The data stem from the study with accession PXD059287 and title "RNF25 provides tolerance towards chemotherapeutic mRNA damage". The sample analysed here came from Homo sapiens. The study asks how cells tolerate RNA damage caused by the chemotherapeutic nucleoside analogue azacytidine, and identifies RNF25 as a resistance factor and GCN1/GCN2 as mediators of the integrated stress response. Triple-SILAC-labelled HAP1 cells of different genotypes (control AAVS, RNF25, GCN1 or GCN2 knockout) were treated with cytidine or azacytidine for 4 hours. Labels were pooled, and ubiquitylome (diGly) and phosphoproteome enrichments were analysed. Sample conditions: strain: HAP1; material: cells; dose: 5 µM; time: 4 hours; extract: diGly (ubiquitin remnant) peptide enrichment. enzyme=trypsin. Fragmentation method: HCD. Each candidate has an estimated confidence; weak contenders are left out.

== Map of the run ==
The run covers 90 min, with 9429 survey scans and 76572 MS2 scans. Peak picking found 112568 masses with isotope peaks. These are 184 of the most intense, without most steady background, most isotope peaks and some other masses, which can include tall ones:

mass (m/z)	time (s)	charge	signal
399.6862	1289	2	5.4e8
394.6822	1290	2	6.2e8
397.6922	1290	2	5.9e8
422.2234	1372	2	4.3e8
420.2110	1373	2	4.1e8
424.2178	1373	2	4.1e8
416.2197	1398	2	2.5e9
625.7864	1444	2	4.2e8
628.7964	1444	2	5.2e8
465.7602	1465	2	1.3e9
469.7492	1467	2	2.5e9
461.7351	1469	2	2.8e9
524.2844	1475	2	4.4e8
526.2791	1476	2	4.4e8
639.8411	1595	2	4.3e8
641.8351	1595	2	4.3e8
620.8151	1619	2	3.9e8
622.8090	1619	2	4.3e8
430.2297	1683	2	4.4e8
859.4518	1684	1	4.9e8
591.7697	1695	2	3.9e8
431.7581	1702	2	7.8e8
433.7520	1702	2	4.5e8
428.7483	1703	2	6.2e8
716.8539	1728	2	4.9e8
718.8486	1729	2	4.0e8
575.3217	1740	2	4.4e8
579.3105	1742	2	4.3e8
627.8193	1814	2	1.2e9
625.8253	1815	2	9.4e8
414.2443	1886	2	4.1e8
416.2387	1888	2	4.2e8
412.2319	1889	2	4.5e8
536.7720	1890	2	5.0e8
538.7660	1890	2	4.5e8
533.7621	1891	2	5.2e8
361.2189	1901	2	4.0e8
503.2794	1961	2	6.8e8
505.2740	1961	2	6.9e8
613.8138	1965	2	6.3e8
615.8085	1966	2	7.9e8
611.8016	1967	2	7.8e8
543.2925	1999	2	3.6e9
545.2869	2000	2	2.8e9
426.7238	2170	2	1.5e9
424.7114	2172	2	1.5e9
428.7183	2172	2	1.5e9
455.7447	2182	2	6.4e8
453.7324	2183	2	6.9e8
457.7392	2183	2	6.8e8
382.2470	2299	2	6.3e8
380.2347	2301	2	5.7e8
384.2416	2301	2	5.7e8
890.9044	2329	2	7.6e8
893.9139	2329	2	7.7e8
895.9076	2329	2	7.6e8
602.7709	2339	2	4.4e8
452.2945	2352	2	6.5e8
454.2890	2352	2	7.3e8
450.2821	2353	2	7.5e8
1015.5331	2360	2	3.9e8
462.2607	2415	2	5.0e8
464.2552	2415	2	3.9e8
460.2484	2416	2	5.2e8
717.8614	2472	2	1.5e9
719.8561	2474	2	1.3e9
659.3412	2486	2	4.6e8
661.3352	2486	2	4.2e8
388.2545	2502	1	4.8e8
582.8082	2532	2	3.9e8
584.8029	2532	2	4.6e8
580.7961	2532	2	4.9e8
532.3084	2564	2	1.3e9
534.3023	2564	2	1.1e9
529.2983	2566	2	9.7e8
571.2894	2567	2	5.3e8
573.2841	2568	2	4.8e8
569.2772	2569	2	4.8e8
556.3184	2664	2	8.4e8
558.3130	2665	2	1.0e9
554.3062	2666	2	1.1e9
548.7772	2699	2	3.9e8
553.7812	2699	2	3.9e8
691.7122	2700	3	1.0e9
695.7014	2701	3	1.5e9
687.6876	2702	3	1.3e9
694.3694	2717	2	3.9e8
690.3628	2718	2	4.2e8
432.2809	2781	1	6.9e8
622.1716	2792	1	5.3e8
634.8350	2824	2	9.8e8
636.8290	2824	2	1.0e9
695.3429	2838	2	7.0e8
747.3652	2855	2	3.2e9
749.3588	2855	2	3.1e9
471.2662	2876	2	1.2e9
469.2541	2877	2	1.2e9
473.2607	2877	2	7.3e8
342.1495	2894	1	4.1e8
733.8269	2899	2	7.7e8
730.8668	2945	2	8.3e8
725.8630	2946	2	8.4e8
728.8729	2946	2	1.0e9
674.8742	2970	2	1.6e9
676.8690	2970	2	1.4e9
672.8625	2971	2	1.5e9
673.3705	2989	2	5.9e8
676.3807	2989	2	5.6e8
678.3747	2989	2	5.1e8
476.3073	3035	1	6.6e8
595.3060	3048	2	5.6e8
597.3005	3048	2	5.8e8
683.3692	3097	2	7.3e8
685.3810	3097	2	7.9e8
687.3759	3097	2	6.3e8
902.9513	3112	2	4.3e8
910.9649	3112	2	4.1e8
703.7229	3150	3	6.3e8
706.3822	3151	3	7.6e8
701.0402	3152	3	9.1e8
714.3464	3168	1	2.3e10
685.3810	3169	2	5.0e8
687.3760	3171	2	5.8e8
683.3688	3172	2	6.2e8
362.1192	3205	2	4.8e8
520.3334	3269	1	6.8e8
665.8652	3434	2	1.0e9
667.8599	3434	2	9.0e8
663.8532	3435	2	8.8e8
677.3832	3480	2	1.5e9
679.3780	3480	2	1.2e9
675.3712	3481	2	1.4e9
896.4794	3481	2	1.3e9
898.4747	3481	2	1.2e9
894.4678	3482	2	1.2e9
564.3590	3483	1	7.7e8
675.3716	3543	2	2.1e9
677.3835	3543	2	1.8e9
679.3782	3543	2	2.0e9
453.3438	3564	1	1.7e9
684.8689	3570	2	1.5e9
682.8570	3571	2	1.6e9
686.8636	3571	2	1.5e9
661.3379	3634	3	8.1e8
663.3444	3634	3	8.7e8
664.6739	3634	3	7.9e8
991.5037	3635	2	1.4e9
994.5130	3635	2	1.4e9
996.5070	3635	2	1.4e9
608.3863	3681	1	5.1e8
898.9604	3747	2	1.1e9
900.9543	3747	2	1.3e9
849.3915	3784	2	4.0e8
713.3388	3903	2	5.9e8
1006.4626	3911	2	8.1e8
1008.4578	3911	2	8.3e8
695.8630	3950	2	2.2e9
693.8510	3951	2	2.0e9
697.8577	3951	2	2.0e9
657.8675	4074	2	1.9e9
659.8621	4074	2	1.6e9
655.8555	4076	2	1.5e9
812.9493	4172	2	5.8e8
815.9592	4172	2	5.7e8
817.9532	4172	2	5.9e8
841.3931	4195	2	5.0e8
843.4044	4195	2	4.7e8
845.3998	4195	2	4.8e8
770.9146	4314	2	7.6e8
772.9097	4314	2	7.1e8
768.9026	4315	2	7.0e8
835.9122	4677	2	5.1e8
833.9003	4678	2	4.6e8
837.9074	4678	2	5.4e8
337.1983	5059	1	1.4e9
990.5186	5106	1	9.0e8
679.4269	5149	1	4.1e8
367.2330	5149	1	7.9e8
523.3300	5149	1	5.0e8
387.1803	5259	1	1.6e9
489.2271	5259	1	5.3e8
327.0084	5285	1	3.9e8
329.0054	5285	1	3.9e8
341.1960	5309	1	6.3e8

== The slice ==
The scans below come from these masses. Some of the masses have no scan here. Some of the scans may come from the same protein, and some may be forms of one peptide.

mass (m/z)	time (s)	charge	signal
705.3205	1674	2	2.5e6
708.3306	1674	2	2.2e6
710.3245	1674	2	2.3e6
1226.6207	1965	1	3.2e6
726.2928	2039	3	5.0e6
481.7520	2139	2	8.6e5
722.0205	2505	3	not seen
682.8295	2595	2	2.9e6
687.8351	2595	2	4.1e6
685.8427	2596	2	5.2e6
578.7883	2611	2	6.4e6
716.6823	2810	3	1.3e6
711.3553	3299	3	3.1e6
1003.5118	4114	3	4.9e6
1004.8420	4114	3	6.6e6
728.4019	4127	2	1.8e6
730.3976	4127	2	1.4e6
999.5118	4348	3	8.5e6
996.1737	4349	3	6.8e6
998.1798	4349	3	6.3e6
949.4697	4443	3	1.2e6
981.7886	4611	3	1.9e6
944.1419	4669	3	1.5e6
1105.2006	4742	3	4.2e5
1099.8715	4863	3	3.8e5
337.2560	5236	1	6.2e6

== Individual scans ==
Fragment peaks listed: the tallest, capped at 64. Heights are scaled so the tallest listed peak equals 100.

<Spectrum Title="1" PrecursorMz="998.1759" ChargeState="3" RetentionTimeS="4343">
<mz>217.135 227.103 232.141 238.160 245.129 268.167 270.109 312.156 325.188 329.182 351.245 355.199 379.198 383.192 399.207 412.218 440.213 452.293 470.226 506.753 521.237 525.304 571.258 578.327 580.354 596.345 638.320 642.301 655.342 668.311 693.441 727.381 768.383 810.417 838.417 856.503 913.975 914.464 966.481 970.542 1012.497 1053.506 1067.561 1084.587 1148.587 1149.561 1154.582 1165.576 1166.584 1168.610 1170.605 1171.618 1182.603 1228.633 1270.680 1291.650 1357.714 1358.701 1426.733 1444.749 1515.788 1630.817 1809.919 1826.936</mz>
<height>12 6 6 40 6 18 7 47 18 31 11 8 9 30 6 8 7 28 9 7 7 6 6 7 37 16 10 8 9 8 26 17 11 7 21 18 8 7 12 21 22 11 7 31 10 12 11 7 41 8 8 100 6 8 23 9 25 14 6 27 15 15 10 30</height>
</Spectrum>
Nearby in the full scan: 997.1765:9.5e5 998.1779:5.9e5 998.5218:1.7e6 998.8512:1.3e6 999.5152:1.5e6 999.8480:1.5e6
Match: TVQPVAMGPDGLPVDASSVSNNYIQTLGR(+6.02)
Estimated confidence: high
From: Catenin delta-1 (CTNND1, O60716)
Peak labels:
- 238.16: y2
- 351.25: y3
- 452.29: y4
- 580.35: y5
- 693.44: y6
- 856.50: y7
- 970.54: y8
- 1084.59: y9
- 1171.62: y10
- 1270.68: y11
- 1357.71: y12
- 1444.75: y13
- 1515.79: y14
- 1630.82: y15
- 1826.94: y17
- 913.98: y17²⁺
- 329.18: b3
- 525.30: b5
- 596.35: b6
- 727.38: b7
- 1053.51: b11
- 1166.58: b12
- 1067.56: y9-NH3
- 1154.58: y10-NH3
- 1426.73: y13-H2O
- 1809.92: y17-NH3
- 312.16: b3-NH3
- 578.33: b6-H2O
- 1148.59: b12-H2O
- 1149.56: b12-NH3
- 268.17: internal-PVA
- 270.11: internal-GPD
- 325.19: internal-VQP
- 383.19: internal-PDGL
- 399.21: internal-PVAM
- 470.23: internal-PVDAS

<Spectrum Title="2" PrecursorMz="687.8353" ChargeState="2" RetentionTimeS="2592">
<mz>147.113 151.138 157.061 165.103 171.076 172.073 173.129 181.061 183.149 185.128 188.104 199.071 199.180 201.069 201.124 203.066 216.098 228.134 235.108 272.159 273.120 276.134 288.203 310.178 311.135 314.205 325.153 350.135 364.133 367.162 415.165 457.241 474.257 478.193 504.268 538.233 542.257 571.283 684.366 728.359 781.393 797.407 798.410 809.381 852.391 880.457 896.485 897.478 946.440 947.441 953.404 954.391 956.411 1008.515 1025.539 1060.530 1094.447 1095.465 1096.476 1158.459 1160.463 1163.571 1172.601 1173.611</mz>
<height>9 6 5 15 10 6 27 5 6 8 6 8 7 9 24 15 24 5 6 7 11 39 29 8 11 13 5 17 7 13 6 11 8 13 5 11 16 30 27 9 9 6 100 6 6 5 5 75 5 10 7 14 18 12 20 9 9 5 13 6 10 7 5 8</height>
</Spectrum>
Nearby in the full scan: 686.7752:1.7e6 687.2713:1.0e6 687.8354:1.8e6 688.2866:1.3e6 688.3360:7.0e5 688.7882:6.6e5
Match: SDFQVNLNNASR(+10.01)
Estimated confidence: high
From: Catenin delta-1 (CTNND1, O60716)
Peak labels:
- 185.13: y1
- 272.16: y2
- 457.24: y4
- 571.28: y5
- 684.37: y6
- 798.41: y7
- 897.48: y8
- 1025.54: y9
- 1172.60: y10
- 203.07: b2
- 350.14: b3
- 478.19: b4
- 880.46: y8-NH3
- 1008.52: y9-NH3
- 504.27: y9-H2O²⁺
- 228.13: internal-QV
- 273.12: internal-NAS
- 276.13: internal-FQ

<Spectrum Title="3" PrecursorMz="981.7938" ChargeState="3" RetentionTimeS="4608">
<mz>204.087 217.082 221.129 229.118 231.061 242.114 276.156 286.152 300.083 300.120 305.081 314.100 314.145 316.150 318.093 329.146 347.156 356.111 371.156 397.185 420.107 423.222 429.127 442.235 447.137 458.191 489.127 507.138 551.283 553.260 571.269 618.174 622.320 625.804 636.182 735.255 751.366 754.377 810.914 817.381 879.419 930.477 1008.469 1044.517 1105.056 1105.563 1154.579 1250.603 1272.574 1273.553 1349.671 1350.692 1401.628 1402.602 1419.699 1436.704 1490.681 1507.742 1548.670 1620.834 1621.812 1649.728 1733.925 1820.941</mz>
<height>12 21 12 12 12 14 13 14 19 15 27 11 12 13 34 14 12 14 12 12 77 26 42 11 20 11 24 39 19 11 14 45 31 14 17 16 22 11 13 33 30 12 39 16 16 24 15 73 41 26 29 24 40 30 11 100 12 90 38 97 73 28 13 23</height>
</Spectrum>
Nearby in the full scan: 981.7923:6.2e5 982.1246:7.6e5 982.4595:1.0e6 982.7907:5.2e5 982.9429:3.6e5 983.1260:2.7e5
Match: (+42.01)-M(+15.99)DDSEVESTASILASVK(+114.04)EQEAQFEK
Estimated confidence: fairly high
From: Catenin delta-1 (CTNND1, O60716)
Peak labels:
- 276.16: y2
- 423.22: y3
- 551.28: y4
- 622.32: y5
- 751.37: y6
- 879.42: y7
- 1008.47: y8
- 1250.60: y9
- 625.80: y9²⁺
- 1349.67: y10
- 1436.70: y11
- 1507.74: y12
- 754.38: y12²⁺
- 1620.83: y13
- 810.91: y13²⁺
- 1733.93: y14
- 1820.94: y15
- 1105.06: y19²⁺
- 1154.58: y20²⁺
- 305.08: b2
- 420.11: b3
- 507.14: b4
- 636.18: b5
- 735.26: b6
- 356.11: b3-CH4SO
- 489.13: b4-H2O
- 618.17: b5-H2O
- 217.08: internal-SE
- 229.12: internal-EV
- 231.06: internal-DD
- 300.08: internal-DDS-H2O
- 316.15: internal-SEV
- 318.09: internal-DDS
- 329.15: internal-QEA
- 347.16: internal-STAS
- 447.14: internal-DDSE
- 458.19: internal-EQEA
- 1105.56: y19²⁺ M+1

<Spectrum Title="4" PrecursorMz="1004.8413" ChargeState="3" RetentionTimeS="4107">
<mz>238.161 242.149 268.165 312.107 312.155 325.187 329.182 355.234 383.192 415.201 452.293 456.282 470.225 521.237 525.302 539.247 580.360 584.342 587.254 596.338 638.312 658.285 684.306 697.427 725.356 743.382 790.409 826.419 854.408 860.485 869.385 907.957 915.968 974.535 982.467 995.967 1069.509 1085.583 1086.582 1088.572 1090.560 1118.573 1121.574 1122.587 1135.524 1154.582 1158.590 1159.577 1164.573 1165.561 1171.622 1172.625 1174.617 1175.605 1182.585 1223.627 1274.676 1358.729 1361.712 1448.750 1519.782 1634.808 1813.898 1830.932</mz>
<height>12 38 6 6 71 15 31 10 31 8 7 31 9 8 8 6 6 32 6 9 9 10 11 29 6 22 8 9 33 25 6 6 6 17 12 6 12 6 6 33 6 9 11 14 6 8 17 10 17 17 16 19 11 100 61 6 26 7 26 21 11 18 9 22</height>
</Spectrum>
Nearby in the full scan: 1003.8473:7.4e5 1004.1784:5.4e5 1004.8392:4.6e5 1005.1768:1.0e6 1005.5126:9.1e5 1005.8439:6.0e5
Relative to scan 1, this peptide measures about 20.00 Da heavier. Shared peaks include scan 1's b3, b5 and b6.
Match: TVQPVAM(+15.99)GPDGLPVDASSVSNNYIQTLGR(+10.01)
Estimated confidence: high
From: Catenin delta-1 (CTNND1, O60716)
Peak labels:
- 242.15: y2
- 355.23: y3
- 456.28: y4
- 584.34: y5
- 697.43: y6
- 860.49: y7
- 974.54: y8
- 1088.57: y9
- 1175.61: y10
- 1274.68: y11
- 1361.71: y12
- 1448.75: y13
- 1519.78: y14
- 1634.81: y15
- 1830.93: y17
- 915.97: y17²⁺
- 329.18: b3
- 525.30: b5
- 596.34: b6
- 743.38: b7
- 1069.51: b11
- 1182.59: b12
- 1158.59: y10-NH3
- 1813.90: y17-NH3
- 312.16: b3-NH3
- 725.36: b7-H2O
- 1164.57: b12-H2O
- 1165.56: b12-NH3
- 268.17: internal-PVA
- 325.19: internal-VQP
- 383.19: internal-PDGL
- 415.20: internal-PVAM(+15.99)
- 470.23: internal-PVDAS

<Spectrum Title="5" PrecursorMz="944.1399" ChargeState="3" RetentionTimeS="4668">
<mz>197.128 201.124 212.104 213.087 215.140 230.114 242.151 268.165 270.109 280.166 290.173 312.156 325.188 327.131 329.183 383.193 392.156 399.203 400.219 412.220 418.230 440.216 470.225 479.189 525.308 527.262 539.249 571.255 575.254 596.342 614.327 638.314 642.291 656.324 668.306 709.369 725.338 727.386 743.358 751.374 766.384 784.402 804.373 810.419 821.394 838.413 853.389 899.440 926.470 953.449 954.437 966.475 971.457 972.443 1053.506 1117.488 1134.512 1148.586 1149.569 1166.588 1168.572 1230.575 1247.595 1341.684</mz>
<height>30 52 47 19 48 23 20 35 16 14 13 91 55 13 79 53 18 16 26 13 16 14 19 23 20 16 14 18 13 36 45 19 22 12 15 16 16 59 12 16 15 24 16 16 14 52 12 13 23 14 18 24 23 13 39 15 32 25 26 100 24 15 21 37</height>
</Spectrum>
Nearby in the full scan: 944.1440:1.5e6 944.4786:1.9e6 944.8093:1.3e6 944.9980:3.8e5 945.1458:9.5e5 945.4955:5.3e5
Against scan 1, this peptide measures about 162.11 Da lighter. Recurring here: scan 1's b3, b5, b6, b7, b11 and b12.
Match: TVQPVAMGPDGLPVDASSVSNNYIQTLG
Estimated confidence: fairly high
From: Catenin delta-1 (CTNND1, O60716)
Peak labels:
- 290.17: y3
- 418.23: y4
- 201.12: b2
- 329.18: b3
- 525.31: b5
- 596.34: b6
- 727.39: b7
- 784.40: b8
- 1053.51: b11
- 1166.59: b12
- 400.22: y4-H2O
- 312.16: b3-NH3
- 709.37: b7-H2O
- 766.38: b8-H2O
- 1148.59: b12-H2O
- 1149.57: b12-NH3
- 268.17: internal-PVA
- 270.11: internal-GPD
- 325.19: internal-VQP
- 327.13: internal-GPDG
- 383.19: internal-PDGL
- 392.16: internal-NNY
- 470.23: internal-PVDAS
- 479.19: internal-SNNY

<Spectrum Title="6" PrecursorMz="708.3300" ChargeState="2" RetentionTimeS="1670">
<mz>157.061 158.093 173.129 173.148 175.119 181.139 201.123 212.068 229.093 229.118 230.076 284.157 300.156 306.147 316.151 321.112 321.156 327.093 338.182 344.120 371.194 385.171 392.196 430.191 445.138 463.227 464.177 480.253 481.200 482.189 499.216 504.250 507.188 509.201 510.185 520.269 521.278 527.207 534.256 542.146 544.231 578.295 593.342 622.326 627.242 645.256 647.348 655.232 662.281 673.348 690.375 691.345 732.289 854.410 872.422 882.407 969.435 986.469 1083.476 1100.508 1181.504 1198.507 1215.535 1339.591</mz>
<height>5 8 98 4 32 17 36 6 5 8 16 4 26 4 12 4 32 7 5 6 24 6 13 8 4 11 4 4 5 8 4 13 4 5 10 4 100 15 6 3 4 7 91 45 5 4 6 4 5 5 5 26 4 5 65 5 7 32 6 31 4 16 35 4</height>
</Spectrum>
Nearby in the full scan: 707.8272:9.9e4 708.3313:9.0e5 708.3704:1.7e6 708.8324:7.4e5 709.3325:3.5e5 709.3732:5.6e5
Match: SLDNNYSTPNER(+6.02)
Estimated confidence: high
From: Catenin delta-1 (CTNND1, O60716)
Peak labels:
- 181.14: y1
- 521.28: y4
- 622.33: y5
- 872.42: y7
- 986.47: y8
- 1100.51: y9
- 1215.54: y10
- 201.12: b2
- 316.15: b3
- 430.19: b4
- 504.25: y4-NH3
- 691.35: y6-H2O
- 854.41: y7-H2O
- 969.44: y8-NH3
- 1083.48: y9-NH3
- 1198.51: y10-NH3
- 527.21: b5-NH3
- 173.13: a2
- 229.09: internal-NN
- 229.12: internal-LD
- 230.08: internal-DN
- 344.12: internal-DNN

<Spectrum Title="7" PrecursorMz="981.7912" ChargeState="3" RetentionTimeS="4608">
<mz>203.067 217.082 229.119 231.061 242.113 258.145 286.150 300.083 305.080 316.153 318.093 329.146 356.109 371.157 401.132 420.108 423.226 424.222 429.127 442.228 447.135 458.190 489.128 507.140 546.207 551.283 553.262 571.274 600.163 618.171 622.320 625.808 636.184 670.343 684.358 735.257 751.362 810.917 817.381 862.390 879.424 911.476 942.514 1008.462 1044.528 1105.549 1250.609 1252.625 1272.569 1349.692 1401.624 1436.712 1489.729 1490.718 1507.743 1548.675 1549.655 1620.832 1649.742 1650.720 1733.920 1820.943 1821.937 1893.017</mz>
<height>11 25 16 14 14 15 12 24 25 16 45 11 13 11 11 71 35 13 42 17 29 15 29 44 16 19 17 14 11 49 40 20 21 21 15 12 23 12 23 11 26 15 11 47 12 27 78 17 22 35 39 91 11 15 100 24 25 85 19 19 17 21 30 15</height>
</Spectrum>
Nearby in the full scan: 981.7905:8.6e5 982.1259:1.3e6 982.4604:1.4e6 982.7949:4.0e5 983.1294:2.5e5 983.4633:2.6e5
Same precursor as scan 3 and at about the same time. The peaks in common include that scan's y9²⁺, y10, y11, y12, y13, y13²⁺, y14 and y15.
Match: (+42.01)-M(+15.99)DDSEVESTASILASVK(+114.04)EQEAQFEK
Estimated confidence: high
From: Catenin delta-1 (CTNND1, O60716)
Peak labels:
- 423.23: y3
- 551.28: y4
- 622.32: y5
- 751.36: y6
- 879.42: y7
- 1008.46: y8
- 1250.61: y9
- 625.81: y9²⁺
- 1349.69: y10
- 1436.71: y11
- 1507.74: y12
- 1620.83: y13
- 810.92: y13²⁺
- 1733.92: y14
- 1820.94: y15
- 305.08: b2
- 420.11: b3
- 507.14: b4
- 636.18: b5
- 735.26: b6
- 258.15: y2-H2O
- 862.39: y7-NH3
- 1489.73: y12-H2O
- 1490.72: y12-NH3
- 356.11: b3-CH4SO
- 489.13: b4-H2O
- 618.17: b5-H2O
- 203.07: internal-DS
- 217.08: internal-SE
- 229.12: internal-EV
- 231.06: internal-DD
- 300.08: internal-DDS-H2O
- 316.15: internal-SEV
- 318.09: internal-DDS
- 329.15: internal-QEA
- 447.14: internal-DDSE
- 458.19: internal-EQEA
- 1821.94: y15 M+1

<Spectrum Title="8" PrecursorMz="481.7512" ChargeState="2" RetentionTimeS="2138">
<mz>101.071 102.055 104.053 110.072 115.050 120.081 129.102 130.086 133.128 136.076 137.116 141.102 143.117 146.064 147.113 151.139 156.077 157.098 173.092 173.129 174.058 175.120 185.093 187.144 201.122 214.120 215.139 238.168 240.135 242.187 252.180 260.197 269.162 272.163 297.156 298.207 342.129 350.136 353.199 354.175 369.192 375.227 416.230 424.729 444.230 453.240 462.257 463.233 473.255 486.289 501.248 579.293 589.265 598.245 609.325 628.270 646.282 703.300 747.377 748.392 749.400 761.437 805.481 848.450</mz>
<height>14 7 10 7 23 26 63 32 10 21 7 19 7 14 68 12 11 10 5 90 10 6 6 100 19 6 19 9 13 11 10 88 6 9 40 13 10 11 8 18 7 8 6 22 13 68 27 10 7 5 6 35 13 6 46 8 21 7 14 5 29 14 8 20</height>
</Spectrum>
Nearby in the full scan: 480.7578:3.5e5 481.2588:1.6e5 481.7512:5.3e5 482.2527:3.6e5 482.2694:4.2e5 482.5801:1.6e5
Match: (-17.03)-QK(+114.04)FSDLK
Estimated confidence: high
From: Catenin delta-1 (CTNND1, O60716)
Peak labels:
- 147.11: y1
- 260.20: y2
- 375.23: y3
- 462.26: y4
- 609.33: y5
- 354.18: b2
- 501.25: b3
- 703.30: b5
- 129.10: y1-H2O
- 130.09: y1-NH3
- 242.19: y2-H2O
- 473.26: a3
- 350.14: internal-FSD
- 101.07: immonium Q
- 120.08: immonium F

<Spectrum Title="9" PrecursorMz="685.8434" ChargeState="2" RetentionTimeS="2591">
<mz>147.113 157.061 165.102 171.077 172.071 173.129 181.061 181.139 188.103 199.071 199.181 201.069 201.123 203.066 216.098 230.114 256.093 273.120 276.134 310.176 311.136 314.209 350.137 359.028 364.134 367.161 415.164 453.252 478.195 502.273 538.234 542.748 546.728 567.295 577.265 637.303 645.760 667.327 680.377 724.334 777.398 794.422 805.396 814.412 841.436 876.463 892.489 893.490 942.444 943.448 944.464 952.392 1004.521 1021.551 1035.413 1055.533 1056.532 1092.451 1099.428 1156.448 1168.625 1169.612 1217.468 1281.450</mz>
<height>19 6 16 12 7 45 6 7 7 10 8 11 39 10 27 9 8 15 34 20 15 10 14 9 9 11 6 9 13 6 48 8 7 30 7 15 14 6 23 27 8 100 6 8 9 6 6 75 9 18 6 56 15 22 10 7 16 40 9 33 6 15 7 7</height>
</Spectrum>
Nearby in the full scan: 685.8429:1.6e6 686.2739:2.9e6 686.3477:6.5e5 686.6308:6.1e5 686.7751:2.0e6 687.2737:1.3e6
Compared with scan 2, this peptide measures about 3.98 Da lighter. The peaks in common include that scan's b2, b3 and b4. Moved by the same mass: scan 2's y1 to 181.14, y4 to 453.25, y5 to 567.30, y6 to 680.38, y7 to 794.42.
Match: SDFQVNLNNASR(+6.02)
Estimated confidence: high
From: Catenin delta-1 (CTNND1, O60716)
Peak labels:
- 181.14: y1
- 453.25: y4
- 567.30: y5
- 680.38: y6
- 794.42: y7
- 893.49: y8
- 1021.55: y9
- 1168.63: y10
- 203.07: b2
- 350.14: b3
- 478.20: b4
- 577.27: b5
- 777.40: y7-NH3
- 876.46: y8-NH3
- 1004.52: y9-NH3
- 502.27: y9-H2O²⁺
- 273.12: internal-NAS

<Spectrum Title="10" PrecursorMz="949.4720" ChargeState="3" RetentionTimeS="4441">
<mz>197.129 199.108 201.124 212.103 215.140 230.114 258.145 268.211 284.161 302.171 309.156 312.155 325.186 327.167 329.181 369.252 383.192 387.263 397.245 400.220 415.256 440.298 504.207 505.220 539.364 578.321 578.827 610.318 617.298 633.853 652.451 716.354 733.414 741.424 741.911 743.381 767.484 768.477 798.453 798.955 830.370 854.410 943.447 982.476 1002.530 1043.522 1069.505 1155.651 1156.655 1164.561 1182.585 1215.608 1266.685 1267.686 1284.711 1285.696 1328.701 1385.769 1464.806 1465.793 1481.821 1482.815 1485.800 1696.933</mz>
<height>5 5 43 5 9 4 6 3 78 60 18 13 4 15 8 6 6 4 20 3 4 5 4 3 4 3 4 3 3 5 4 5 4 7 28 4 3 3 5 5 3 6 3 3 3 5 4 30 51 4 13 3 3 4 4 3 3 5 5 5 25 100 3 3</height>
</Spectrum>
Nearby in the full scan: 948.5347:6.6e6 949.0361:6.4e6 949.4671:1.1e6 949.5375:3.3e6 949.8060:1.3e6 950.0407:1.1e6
Compared with scan 5, the neutral mass is about 16.00 Da heavier. Recurring here: scan 5's b2 and b3. Shifted by that mass: that scan's b7 to 743.38, b11 to 1069.51, b12 to 1182.59.
Match: TVQPVAM(+15.99)GPDGLPVDASSVSNNYIQTLG
Estimated confidence: low
From: Catenin delta-1 (CTNND1, O60716), if the peptide is right
Peak labels:
- 201.12: b2
- 329.18: b3
- 743.38: b7
- 1069.51: b11
- 1182.59: b12
- 400.22: y4-H2O
- 312.16: b3-NH3
- 578.32: b6-H2O
- 1164.56: b12-H2O
- 943.45: parent-H2O³⁺

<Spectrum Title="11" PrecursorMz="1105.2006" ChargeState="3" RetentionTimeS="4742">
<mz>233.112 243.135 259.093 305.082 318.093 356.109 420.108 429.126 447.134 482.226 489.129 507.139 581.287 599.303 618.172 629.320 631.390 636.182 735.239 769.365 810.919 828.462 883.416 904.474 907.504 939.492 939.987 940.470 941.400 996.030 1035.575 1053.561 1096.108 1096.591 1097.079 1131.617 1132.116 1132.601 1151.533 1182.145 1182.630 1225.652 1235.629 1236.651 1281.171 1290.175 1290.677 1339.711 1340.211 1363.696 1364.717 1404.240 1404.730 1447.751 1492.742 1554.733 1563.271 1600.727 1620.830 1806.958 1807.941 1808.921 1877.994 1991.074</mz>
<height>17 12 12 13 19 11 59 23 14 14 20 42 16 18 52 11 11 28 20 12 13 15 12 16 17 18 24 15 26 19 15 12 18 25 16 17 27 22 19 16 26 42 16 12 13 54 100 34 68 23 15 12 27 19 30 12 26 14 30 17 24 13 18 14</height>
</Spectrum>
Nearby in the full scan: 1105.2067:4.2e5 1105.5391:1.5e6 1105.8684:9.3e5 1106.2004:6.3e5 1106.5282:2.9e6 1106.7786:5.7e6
Relative to scan 3, this peptide measures about 370.22 Da heavier. The peaks in common include that scan's b2, b3, b4, b5 and b6. Shifted by that mass, divided by the ion's charge: that scan's y9 to 1620.83 (y12 here), y9²⁺ to 810.92 (y12²⁺ here), y11 to 1806.96 (y14 here), y12 to 1877.99 (y15 here), y12²⁺ to 939.49 (y15²⁺ here).
Match: (+42.01)-M(+15.99)DDSEVESTASILASVKEQEAQFEK(+114.04)LTR
Estimated confidence: high
From: Catenin delta-1 (CTNND1, O60716)
Peak labels:
- 631.39: y4
- 907.50: y6
- 1035.58: y7
- 1235.63: y9
- 1363.70: y10
- 1492.74: y11
- 1620.83: y12
- 810.92: y12²⁺
- 1806.96: y14
- 1877.99: y15
- 939.49: y15²⁺
- 1991.07: y16
- 996.03: y16²⁺
- 1096.11: y18²⁺
- 1131.62: y19²⁺
- 1182.15: y20²⁺
- 1225.65: y21²⁺
- 1290.18: y22²⁺
- 1339.71: y23²⁺
- 1404.24: y24²⁺
- 1447.75: y25²⁺
- 305.08: b2
- 420.11: b3
- 507.14: b4
- 636.18: b5
- 735.24: b6
- 1281.17: y22-H2O²⁺
- 356.11: b3-CH4SO
- 489.13: b4-H2O
- 618.17: b5-H2O
- 318.09: internal-DDS
- 447.13: internal-DDSE
- 939.99: y15²⁺ M+1
- 1132.12: y19²⁺ M+1
- 1290.68: y22²⁺ M+1
- 1340.21: y23²⁺ M+1
- 1404.73: y24²⁺ M+1

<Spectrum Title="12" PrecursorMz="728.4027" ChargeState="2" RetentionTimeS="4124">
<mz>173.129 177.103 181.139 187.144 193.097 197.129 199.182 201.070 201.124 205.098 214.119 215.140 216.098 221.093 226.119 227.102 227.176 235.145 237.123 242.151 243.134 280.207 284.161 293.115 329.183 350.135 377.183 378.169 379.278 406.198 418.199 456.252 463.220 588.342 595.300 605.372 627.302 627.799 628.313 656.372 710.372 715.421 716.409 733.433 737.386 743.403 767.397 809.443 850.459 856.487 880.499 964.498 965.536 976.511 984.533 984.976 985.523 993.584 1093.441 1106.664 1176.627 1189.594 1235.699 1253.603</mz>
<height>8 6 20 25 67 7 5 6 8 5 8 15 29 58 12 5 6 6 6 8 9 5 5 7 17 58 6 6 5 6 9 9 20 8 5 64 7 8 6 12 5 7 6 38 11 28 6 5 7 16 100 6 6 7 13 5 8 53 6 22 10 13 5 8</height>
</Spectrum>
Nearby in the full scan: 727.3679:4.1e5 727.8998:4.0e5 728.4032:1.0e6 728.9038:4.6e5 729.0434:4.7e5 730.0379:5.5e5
Match: GYELLFQPEVVR(+6.02)
Estimated confidence: high
From: Catenin delta-1 (CTNND1, O60716)
Peak labels:
- 181.14: y1
- 280.21: y2
- 379.28: y3
- 605.37: y5
- 733.43: y6
- 880.50: y7
- 993.58: y8
- 1106.66: y9
- 1235.70: y10
- 221.09: b2
- 350.14: b3
- 463.22: b4
- 588.34: y5-NH3
- 715.42: y6-H2O
- 716.41: y6-NH3
- 193.10: a2
- 199.18: internal-LL-CO
- 215.14: internal-EL-CO
- 226.12: internal-QP
- 227.10: internal-PE
- 227.18: internal-LL
- 243.13: internal-EL
- 293.12: internal-YE
- 406.20: internal-YEL

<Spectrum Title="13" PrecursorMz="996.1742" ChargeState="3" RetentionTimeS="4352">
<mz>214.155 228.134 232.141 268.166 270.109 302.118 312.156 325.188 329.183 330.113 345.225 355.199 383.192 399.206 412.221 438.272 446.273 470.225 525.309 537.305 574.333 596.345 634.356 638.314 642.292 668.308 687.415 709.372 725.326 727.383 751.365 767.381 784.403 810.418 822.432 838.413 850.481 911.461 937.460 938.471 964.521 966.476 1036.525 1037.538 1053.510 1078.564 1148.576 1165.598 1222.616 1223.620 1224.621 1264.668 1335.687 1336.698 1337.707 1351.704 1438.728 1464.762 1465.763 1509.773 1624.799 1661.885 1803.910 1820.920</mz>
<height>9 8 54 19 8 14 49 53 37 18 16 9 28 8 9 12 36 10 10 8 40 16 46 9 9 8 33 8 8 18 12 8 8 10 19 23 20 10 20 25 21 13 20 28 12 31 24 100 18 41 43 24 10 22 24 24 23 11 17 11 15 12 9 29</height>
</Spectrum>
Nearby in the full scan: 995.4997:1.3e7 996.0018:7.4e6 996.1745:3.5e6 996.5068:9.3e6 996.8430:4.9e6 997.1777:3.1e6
Relative to scan 1, this peptide measures about 6.01 Da lighter. Recurring here: scan 1's b3, b5, b6, b7 and b11. Shifted by that mass: that scan's y7 to 850.48, y8 to 964.52, y9 to 1078.56, y10 to 1165.60, y11 to 1264.67.
Match: TVQPVAMGPDGLPVDASSVSNNYIQTLGR
Estimated confidence: high
From: Catenin delta-1 (CTNND1, O60716)
Peak labels:
- 232.14: y2
- 345.23: y3
- 446.27: y4
- 574.33: y5
- 687.42: y6
- 850.48: y7
- 964.52: y8
- 1078.56: y9
- 1165.60: y10
- 1264.67: y11
- 1351.70: y12
- 1438.73: y13
- 1509.77: y14
- 1624.80: y15
- 1820.92: y17
- 329.18: b3
- 525.31: b5
- 596.35: b6
- 727.38: b7
- 784.40: b8
- 1053.51: b11
- 312.16: b3-NH3
- 709.37: b7-H2O
- 767.38: b8-NH3
- 1148.58: b12-H2O
- 1803.91: b19-H2O
- 228.13: internal-VQ
- 268.17: internal-PVA
- 270.11: internal-GPD
- 325.19: internal-VQP
- 383.19: internal-PDGL
- 399.21: internal-PVAM
- 470.23: internal-PVDAS

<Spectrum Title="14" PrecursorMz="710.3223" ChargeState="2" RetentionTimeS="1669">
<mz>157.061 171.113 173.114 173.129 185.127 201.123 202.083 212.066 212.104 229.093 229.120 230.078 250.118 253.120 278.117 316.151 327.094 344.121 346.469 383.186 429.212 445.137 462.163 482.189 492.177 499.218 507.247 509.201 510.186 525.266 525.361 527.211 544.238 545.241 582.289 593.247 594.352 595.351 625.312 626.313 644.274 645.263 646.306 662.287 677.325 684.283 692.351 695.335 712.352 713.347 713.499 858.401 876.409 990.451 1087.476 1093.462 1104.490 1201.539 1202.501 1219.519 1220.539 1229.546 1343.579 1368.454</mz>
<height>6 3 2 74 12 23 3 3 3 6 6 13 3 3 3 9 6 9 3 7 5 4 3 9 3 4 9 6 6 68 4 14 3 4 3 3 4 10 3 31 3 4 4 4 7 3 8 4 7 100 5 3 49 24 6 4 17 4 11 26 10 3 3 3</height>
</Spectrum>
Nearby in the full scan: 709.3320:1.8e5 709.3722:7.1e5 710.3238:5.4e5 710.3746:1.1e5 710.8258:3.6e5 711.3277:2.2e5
Compared with scan 6, the neutral mass is about 3.98 Da heavier. Shared peaks include that scan's b2 and b3. Shifted by that mass: that scan's y1 to 185.13, y4 to 525.27, y5 to 626.31, y7 to 876.41, y8 to 990.45.
Match: SLDNNYSTPNER(+10.01)
Estimated confidence: high
From: Catenin delta-1 (CTNND1, O60716)
Peak labels:
- 185.13: y1
- 525.27: y4
- 626.31: y5
- 713.35: y6
- 876.41: y7
- 990.45: y8
- 1104.49: y9
- 1219.52: y10
- 201.12: b2
- 316.15: b3
- 544.24: b5
- 695.34: y6-H2O
- 858.40: y7-H2O
- 1087.48: y9-NH3
- 1202.50: y10-NH3
- 527.21: b5-NH3
- 173.13: a2
- 202.08: internal-DN-CO
- 212.10: internal-PN
- 229.09: internal-NN
- 229.12: internal-LD
- 230.08: internal-DN
- 344.12: internal-DNN

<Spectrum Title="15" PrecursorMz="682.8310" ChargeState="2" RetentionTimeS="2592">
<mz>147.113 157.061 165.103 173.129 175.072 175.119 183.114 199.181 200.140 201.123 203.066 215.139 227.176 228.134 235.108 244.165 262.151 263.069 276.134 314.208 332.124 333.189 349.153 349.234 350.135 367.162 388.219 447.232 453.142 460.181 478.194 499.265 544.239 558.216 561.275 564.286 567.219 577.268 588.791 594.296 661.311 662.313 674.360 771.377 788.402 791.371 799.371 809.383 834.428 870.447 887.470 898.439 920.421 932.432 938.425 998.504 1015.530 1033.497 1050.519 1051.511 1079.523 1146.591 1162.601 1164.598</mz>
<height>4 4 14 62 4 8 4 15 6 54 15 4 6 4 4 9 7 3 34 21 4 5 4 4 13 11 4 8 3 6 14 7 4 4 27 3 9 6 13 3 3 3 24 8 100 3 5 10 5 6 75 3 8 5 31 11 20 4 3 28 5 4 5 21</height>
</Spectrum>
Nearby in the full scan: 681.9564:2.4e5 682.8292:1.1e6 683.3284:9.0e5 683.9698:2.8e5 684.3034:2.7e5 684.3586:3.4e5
Against scan 9, the neutral mass is about 6.02 Da lighter. Shared peaks include scan 9's b2, b3, b4 and b5. Moved by the same mass: scan 9's y1 to 175.12, y4 to 447.23, y5 to 561.28, y6 to 674.36, y7 to 788.40.
Match: SDFQVNLNNASR
Estimated confidence: high
From: Catenin delta-1 (CTNND1, O60716)
Peak labels:
- 175.12: y1
- 262.15: y2
- 333.19: y3
- 447.23: y4
- 561.28: y5
- 674.36: y6
- 788.40: y7
- 887.47: y8
- 1015.53: y9
- 1162.60: y10
- 203.07: b2
- 350.14: b3
- 478.19: b4
- 577.27: b5
- 771.38: y7-NH3
- 870.45: y8-NH3
- 998.50: y9-NH3
- 499.27: y9-H2O²⁺
- 332.12: b3-H2O
- 460.18: b4-H2O
- 175.07: a2
- 200.14: internal-QV-CO
- 228.13: internal-QV
- 276.13: internal-FQ

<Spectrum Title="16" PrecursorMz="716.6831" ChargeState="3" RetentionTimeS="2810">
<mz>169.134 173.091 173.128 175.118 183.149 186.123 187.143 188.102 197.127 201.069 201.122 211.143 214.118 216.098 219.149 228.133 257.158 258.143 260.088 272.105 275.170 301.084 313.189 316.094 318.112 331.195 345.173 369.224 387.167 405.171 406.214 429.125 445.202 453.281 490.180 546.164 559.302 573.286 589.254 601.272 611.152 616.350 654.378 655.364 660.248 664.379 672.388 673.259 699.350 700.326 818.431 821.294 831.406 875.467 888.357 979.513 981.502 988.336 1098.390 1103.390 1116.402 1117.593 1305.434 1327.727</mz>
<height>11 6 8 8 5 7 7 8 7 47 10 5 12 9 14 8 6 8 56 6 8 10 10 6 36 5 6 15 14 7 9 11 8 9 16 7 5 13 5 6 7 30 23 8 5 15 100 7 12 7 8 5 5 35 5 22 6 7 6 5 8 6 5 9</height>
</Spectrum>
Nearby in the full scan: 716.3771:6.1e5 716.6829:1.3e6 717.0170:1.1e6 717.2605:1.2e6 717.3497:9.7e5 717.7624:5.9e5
Match: SGDLGDM(+15.99)EPLK(+114.04)GTTPLMQK
Estimated confidence: fairly high
From: a variant or close relative of Catenin delta-1 (CTNND1, O60716)
Peak labels:
- 275.17: y2
- 406.21: y3
- 616.35: y5
- 818.43: y7
- 875.47: y8
- 1117.59: y9
- 559.30: y9²⁺
- 1327.73: y11
- 664.38: y11²⁺
- 260.09: b3
- 821.29: b8
- 257.16: y2-H2O
- 258.14: y2-NH3
- 655.36: y11-H2O²⁺
- 453.28: internal-PLK(+114.04)

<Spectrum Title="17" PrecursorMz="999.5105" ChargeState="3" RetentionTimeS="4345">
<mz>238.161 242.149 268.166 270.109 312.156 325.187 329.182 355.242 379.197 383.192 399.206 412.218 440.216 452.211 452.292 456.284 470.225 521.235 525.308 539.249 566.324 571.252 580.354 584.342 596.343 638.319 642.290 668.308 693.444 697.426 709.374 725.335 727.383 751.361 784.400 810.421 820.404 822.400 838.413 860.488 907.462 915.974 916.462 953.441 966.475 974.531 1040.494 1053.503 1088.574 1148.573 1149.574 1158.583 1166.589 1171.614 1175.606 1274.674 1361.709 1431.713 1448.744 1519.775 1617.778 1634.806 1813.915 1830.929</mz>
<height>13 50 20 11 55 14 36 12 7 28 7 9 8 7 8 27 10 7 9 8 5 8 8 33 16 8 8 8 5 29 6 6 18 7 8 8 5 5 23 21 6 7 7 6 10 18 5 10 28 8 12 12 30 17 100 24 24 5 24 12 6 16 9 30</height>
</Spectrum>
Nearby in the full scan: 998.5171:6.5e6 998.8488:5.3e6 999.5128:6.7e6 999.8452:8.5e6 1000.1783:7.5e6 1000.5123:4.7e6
Relative to scan 13, this peptide measures about 10.01 Da heavier. The peaks in common include that scan's b3, b5, b6, b7, b8 and b11. Shifted by that mass: that scan's y2 to 242.15, y4 to 456.28, y5 to 584.34, y6 to 697.43, y7 to 860.49.
Match: TVQPVAMGPDGLPVDASSVSNNYIQTLGR(+10.01)
Estimated confidence: high
From: Catenin delta-1 (CTNND1, O60716)
Peak labels:
- 242.15: y2
- 456.28: y4
- 584.34: y5
- 697.43: y6
- 860.49: y7
- 974.53: y8
- 1088.57: y9
- 1175.61: y10
- 1274.67: y11
- 1361.71: y12
- 1448.74: y13
- 1519.78: y14
- 1634.81: y15
- 1830.93: y17
- 915.97: y17²⁺
- 329.18: b3
- 525.31: b5
- 596.34: b6
- 727.38: b7
- 784.40: b8
- 1053.50: b11
- 1166.59: b12
- 566.32: y5-H2O
- 1158.58: y10-NH3
- 1431.71: y13-NH3
- 1813.92: y17-NH3
- 907.46: y17-NH3²⁺
- 312.16: b3-NH3
- 709.37: b7-H2O
- 1148.57: b12-H2O
- 268.17: internal-PVA
- 270.11: internal-GPD
- 325.19: internal-VQP
- 383.19: internal-PDGL
- 399.21: internal-PVAM
- 470.23: internal-PVDAS
- 1149.57: b12-H2O M+1

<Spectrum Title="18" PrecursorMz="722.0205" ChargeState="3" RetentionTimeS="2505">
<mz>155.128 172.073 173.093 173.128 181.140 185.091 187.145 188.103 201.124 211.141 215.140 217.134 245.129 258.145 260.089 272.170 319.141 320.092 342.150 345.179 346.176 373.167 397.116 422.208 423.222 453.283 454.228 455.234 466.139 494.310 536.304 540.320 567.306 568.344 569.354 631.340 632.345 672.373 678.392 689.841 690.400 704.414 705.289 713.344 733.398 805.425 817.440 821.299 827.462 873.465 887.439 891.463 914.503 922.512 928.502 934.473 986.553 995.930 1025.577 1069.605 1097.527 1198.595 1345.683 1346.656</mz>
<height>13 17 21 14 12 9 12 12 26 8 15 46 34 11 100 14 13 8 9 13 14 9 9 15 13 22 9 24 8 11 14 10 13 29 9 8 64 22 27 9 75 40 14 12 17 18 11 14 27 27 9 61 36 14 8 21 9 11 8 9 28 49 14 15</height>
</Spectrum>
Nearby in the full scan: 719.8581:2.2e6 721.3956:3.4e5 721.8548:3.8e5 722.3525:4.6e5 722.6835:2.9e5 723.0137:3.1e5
Compared with scan 16, the neutral mass is about 16.01 Da heavier. The peaks in common include scan 16's b3 and b8. Moved by the same mass, divided by the ion's charge: that scan's y8 to 891.46, y9²⁺ to 567.31, y11²⁺ to 672.37.
Match: SGDLGDM(+15.99)EPLK(+114.04)GTTPLM(+15.99)QK
Estimated confidence: fairly high
From: a variant or close relative of Catenin delta-1 (CTNND1, O60716)
Peak labels:
- 422.21: y3
- 632.35: y5
- 733.40: y6
- 891.46: y8
- 567.31: y9²⁺
- 672.37: y11²⁺
- 260.09: b3
- 821.30: b8
- 258.15: y2-NH3
- 568.34: y5-CH4SO
- 827.46: y8-CH4SO
- 1069.61: y9-CH4SO
- 887.44: y15-H2O²⁺
- 320.09: internal-GDM(+15.99)
- 453.28: internal-PLK(+114.04)

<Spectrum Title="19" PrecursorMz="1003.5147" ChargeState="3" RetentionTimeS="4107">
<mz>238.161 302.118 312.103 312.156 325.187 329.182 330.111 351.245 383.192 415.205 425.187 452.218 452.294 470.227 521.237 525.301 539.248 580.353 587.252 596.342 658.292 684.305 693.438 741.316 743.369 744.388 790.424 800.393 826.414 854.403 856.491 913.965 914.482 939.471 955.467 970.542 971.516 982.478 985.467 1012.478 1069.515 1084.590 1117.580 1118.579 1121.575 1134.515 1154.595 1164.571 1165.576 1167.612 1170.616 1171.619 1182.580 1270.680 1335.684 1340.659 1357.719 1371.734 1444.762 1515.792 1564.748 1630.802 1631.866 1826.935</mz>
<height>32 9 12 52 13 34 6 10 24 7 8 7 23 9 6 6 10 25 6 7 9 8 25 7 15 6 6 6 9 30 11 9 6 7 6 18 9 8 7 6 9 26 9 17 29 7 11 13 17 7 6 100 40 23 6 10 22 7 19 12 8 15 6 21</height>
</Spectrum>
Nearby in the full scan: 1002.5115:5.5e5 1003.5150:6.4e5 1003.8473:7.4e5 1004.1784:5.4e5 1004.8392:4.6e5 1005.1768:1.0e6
Compared with scan 1, this peptide measures about 16.02 Da heavier. Recurring here: that scan's y10, y11, y12, y13, y14, y15, y17 and y17²⁺. Moved by the same mass: scan 1's b11 to 1069.52, b12 to 1182.58.
Match: TVQPVAM(+15.99)GPDGLPVDASSVSNNYIQTLGR(+6.02)
Estimated confidence: high
From: Catenin delta-1 (CTNND1, O60716)
Peak labels:
- 238.16: y2
- 351.25: y3
- 452.29: y4
- 580.35: y5
- 693.44: y6
- 856.49: y7
- 970.54: y8
- 1084.59: y9
- 1171.62: y10
- 1270.68: y11
- 1357.72: y12
- 1444.76: y13
- 1515.79: y14
- 1630.80: y15
- 1826.94: y17
- 913.97: y17²⁺
- 1340.66: y26²⁺
- 329.18: b3
- 525.30: b5
- 596.34: b6
- 743.37: b7
- 800.39: b8
- 1012.48: b10
- 1069.52: b11
- 1182.58: b12
- 1564.75: b16
- 1154.60: y10-NH3
- 312.16: b3-NH3
- 1118.58: b12-CH4SO
- 1164.57: b12-H2O
- 1165.58: b12-NH3
- 302.12: internal-M(+15.99)GP
- 325.19: internal-VQP
- 383.19: internal-PDGL
- 470.23: internal-PVDAS

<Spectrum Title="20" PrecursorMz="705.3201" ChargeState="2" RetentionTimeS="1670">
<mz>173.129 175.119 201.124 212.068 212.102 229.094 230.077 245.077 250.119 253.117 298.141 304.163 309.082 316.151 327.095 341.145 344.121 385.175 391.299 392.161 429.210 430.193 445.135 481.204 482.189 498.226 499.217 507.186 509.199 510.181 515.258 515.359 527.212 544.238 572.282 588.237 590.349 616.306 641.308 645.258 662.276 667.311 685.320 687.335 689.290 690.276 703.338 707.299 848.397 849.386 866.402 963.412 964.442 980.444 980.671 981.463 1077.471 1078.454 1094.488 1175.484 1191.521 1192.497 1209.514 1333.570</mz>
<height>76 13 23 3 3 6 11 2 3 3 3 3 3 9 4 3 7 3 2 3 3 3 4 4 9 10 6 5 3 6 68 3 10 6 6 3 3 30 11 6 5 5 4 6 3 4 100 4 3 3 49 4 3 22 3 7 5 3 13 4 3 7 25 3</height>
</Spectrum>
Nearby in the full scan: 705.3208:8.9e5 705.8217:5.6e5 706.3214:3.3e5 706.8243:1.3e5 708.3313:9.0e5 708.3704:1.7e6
Compared with scan 6, the neutral mass is about 6.02 Da lighter. Recurring here: scan 6's b2, b3 and b4. Shifted by that mass: scan 6's y1 to 175.12, y4 to 515.26, y5 to 616.31, y7 to 866.40, y8 to 980.44.
Match: SLDNNYSTPNER
Estimated confidence: high
From: Catenin delta-1 (CTNND1, O60716)
Peak labels:
- 175.12: y1
- 304.16: y2
- 515.26: y4
- 616.31: y5
- 703.34: y6
- 866.40: y7
- 980.44: y8
- 1094.49: y9
- 1209.51: y10
- 201.12: b2
- 316.15: b3
- 430.19: b4
- 544.24: b5
- 707.30: b6
- 498.23: y4-NH3
- 848.40: y7-H2O
- 963.41: y8-NH3
- 1192.50: y10-NH3
- 298.14: b3-H2O
- 527.21: b5-NH3
- 689.29: b6-H2O
- 690.28: b6-NH3
- 173.13: a2
- 212.10: internal-PN
- 229.09: internal-NN
- 230.08: internal-DN
- 341.15: internal-PNE
- 344.12: internal-DNN
- 507.19: internal-DNNY

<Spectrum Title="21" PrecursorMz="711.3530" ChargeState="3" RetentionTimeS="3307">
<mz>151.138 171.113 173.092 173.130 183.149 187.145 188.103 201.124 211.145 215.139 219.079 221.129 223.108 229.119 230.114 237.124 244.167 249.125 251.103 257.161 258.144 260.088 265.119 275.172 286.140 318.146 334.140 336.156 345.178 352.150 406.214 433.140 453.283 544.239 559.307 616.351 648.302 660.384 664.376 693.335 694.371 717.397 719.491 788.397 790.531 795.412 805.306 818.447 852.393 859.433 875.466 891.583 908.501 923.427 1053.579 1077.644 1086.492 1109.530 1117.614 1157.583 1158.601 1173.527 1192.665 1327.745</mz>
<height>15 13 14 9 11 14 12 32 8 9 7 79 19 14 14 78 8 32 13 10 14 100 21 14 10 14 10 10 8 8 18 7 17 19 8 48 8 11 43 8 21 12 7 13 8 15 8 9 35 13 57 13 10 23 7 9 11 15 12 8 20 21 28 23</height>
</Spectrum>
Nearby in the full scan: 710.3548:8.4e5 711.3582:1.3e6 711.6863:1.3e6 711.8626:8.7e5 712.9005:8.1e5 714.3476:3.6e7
Against scan 16, the neutral mass is about 15.99 Da lighter. The peaks in common include scan 16's y3, y5, y7, y8, y9, y9²⁺, y11 and y11²⁺. Moved by the same mass: scan 16's b8 to 805.31.
Match: SGDLGDMEPLK(+114.04)GTTPLMQK
Estimated confidence: high
From: a variant or close relative of Catenin delta-1 (CTNND1, O60716)
Peak labels:
- 275.17: y2
- 406.21: y3
- 616.35: y5
- 717.40: y6
- 818.45: y7
- 875.47: y8
- 1117.61: y9
- 559.31: y9²⁺
- 1327.75: y11
- 664.38: y11²⁺
- 260.09: b3
- 805.31: b8
- 257.16: y2-H2O
- 258.14: y2-NH3
- 286.14: internal-GDL
- 433.14: internal-GDME
- 453.28: internal-PLK(+114.04)
Probable second peptide in the scan: TFSYAGFEM(+15.99)QPK/2 at m/z 711.32, with y2 244.17, b2 249.13, b3 336.16, y5 648.30, y7 852.39, y8 923.43, y9 1086.49, y10 1173.53

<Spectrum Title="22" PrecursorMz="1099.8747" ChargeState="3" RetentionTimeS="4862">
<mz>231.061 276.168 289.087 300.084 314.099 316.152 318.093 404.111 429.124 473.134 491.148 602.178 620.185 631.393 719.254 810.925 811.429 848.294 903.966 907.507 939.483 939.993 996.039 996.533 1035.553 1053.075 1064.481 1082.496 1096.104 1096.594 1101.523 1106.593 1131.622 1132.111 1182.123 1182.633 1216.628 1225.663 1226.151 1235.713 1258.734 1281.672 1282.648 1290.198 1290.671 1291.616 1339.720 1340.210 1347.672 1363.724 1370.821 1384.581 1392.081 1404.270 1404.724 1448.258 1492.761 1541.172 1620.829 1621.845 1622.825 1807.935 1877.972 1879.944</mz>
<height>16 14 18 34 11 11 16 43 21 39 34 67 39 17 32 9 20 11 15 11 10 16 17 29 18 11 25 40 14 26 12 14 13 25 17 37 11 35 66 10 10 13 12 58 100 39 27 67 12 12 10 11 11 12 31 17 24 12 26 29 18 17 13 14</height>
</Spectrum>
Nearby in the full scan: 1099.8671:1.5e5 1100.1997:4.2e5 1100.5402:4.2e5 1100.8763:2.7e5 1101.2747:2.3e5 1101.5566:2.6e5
Relative to scan 11, the neutral mass is about 15.98 Da lighter. The peaks in common include scan 11's y15, y15²⁺, y16²⁺, y18²⁺, y19²⁺, y20²⁺, y21²⁺ and y23²⁺. Shifted by that mass: that scan's b6 to 719.25.
Match: (+42.01)-MDDSEVESTASILASVKEQEAQFEK(+114.04)LTR
Estimated confidence: fairly high
From: Catenin delta-1 (CTNND1, O60716)
Peak labels:
- 276.17: y2
- 631.39: y4
- 907.51: y6
- 1035.55: y7
- 1106.59: y8
- 1363.72: y10
- 1492.76: y11
- 1620.83: y12
- 810.93: y12²⁺
- 903.97: y14²⁺
- 1877.97: y15
- 939.48: y15²⁺
- 996.04: y16²⁺
- 1096.10: y18²⁺
- 1131.62: y19²⁺
- 1182.12: y20²⁺
- 1225.66: y21²⁺
- 1339.72: y23²⁺
- 289.09: b2
- 404.11: b3
- 491.15: b4
- 620.19: b5
- 719.25: b6
- 848.29: b7
- 1216.63: y21-H2O²⁺
- 1281.67: y22-NH3²⁺
- 473.13: b4-H2O
- 602.18: b5-H2O
- 231.06: internal-DD
- 300.08: internal-DDS-H2O
- 316.15: internal-SEV
- 318.09: internal-DDS
- 939.99: y15²⁺ M+1
- 996.53: y16²⁺ M+1
- 1182.63: y20²⁺ M+1
- 1621.85: y12 M+1

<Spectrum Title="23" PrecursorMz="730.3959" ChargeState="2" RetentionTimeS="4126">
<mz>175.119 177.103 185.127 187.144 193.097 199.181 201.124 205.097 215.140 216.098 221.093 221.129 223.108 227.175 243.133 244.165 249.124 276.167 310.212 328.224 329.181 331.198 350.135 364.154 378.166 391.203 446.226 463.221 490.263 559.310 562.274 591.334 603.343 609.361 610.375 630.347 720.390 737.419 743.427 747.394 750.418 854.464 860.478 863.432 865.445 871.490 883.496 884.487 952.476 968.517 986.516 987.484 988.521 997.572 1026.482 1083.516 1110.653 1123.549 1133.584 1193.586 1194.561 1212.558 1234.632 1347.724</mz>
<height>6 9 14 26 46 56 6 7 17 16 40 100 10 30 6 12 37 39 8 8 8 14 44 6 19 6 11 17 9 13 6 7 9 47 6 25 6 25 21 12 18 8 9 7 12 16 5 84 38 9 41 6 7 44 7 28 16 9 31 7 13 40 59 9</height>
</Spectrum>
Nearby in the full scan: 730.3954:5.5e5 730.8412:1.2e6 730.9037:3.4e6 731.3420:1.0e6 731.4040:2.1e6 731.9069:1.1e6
Relative to scan 12, this peptide measures about 3.99 Da heavier. Recurring here: scan 12's b2, b3 and b4. Shifted by that mass: that scan's y1 to 185.13, y5 to 609.36, y6 to 737.42, y7 to 884.49, y8 to 997.57.
Match: GYELLFQPEVVR(+10.01)
Estimated confidence: high
From: Catenin delta-1 (CTNND1, O60716)
Peak labels:
- 185.13: y1
- 609.36: y5
- 737.42: y6
- 884.49: y7
- 997.57: y8
- 1110.65: y9
- 221.09: b2
- 350.14: b3
- 463.22: b4
- 720.39: y6-NH3
- 193.10: a2

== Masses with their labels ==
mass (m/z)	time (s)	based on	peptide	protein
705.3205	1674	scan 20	SLDNNYSTPNER	CTNND1
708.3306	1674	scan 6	SLDNNYSTPNER(+6.02)	CTNND1
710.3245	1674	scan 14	SLDNNYSTPNER(+10.01)	CTNND1
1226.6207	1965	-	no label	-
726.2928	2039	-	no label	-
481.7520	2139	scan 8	(-17.03)-QK(+114.04)FSDLK	CTNND1
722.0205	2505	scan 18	SGDLGDM(+15.99)EPLK(+114.04)GTTPLM(+15.99)QK	a variant or close relative of CTNND1
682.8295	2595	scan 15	SDFQVNLNNASR	CTNND1
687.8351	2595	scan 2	SDFQVNLNNASR(+10.01)	CTNND1
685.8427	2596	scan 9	SDFQVNLNNASR(+6.02)	CTNND1
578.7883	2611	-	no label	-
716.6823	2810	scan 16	SGDLGDM(+15.99)EPLK(+114.04)GTTPLMQK	a variant or close relative of CTNND1
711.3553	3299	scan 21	SGDLGDMEPLK(+114.04)GTTPLMQK	a variant or close relative of CTNND1
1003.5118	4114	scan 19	TVQPVAM(+15.99)GPDGLPVDASSVSNNYIQTLGR(+6.02)	CTNND1
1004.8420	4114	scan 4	TVQPVAM(+15.99)GPDGLPVDASSVSNNYIQTLGR(+10.01)	CTNND1
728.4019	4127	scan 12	GYELLFQPEVVR(+6.02)	CTNND1
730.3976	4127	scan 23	GYELLFQPEVVR(+10.01)	CTNND1
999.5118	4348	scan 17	TVQPVAMGPDGLPVDASSVSNNYIQTLGR(+10.01)	CTNND1
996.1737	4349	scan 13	TVQPVAMGPDGLPVDASSVSNNYIQTLGR	CTNND1
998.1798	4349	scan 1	TVQPVAMGPDGLPVDASSVSNNYIQTLGR(+6.02)	CTNND1
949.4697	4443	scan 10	TVQPVAM(+15.99)GPDGLPVDASSVSNNYIQTLG (uncertain)	CTNND1, if the peptide is right
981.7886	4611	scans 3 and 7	(+42.01)-M(+15.99)DDSEVESTASILASVK(+114.04)EQEAQFEK	CTNND1
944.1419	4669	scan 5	TVQPVAMGPDGLPVDASSVSNNYIQTLG	CTNND1
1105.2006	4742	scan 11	(+42.01)-M(+15.99)DDSEVESTASILASVKEQEAQFEK(+114.04)LTR	CTNND1
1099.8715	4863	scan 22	(+42.01)-MDDSEVESTASILASVKEQEAQFEK(+114.04)LTR	CTNND1
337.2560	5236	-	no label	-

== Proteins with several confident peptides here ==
- Scans 1, 2, 3, 4, 5, 6, 7, 8, 9, 11, 12, 13, 14, 15, 16, 17, 18, 19, 20, 21, 22 and 23: 9 peptides of Catenin delta-1 (CTNND1, O60716) or of its close relatives. Scan 10 may belong here too.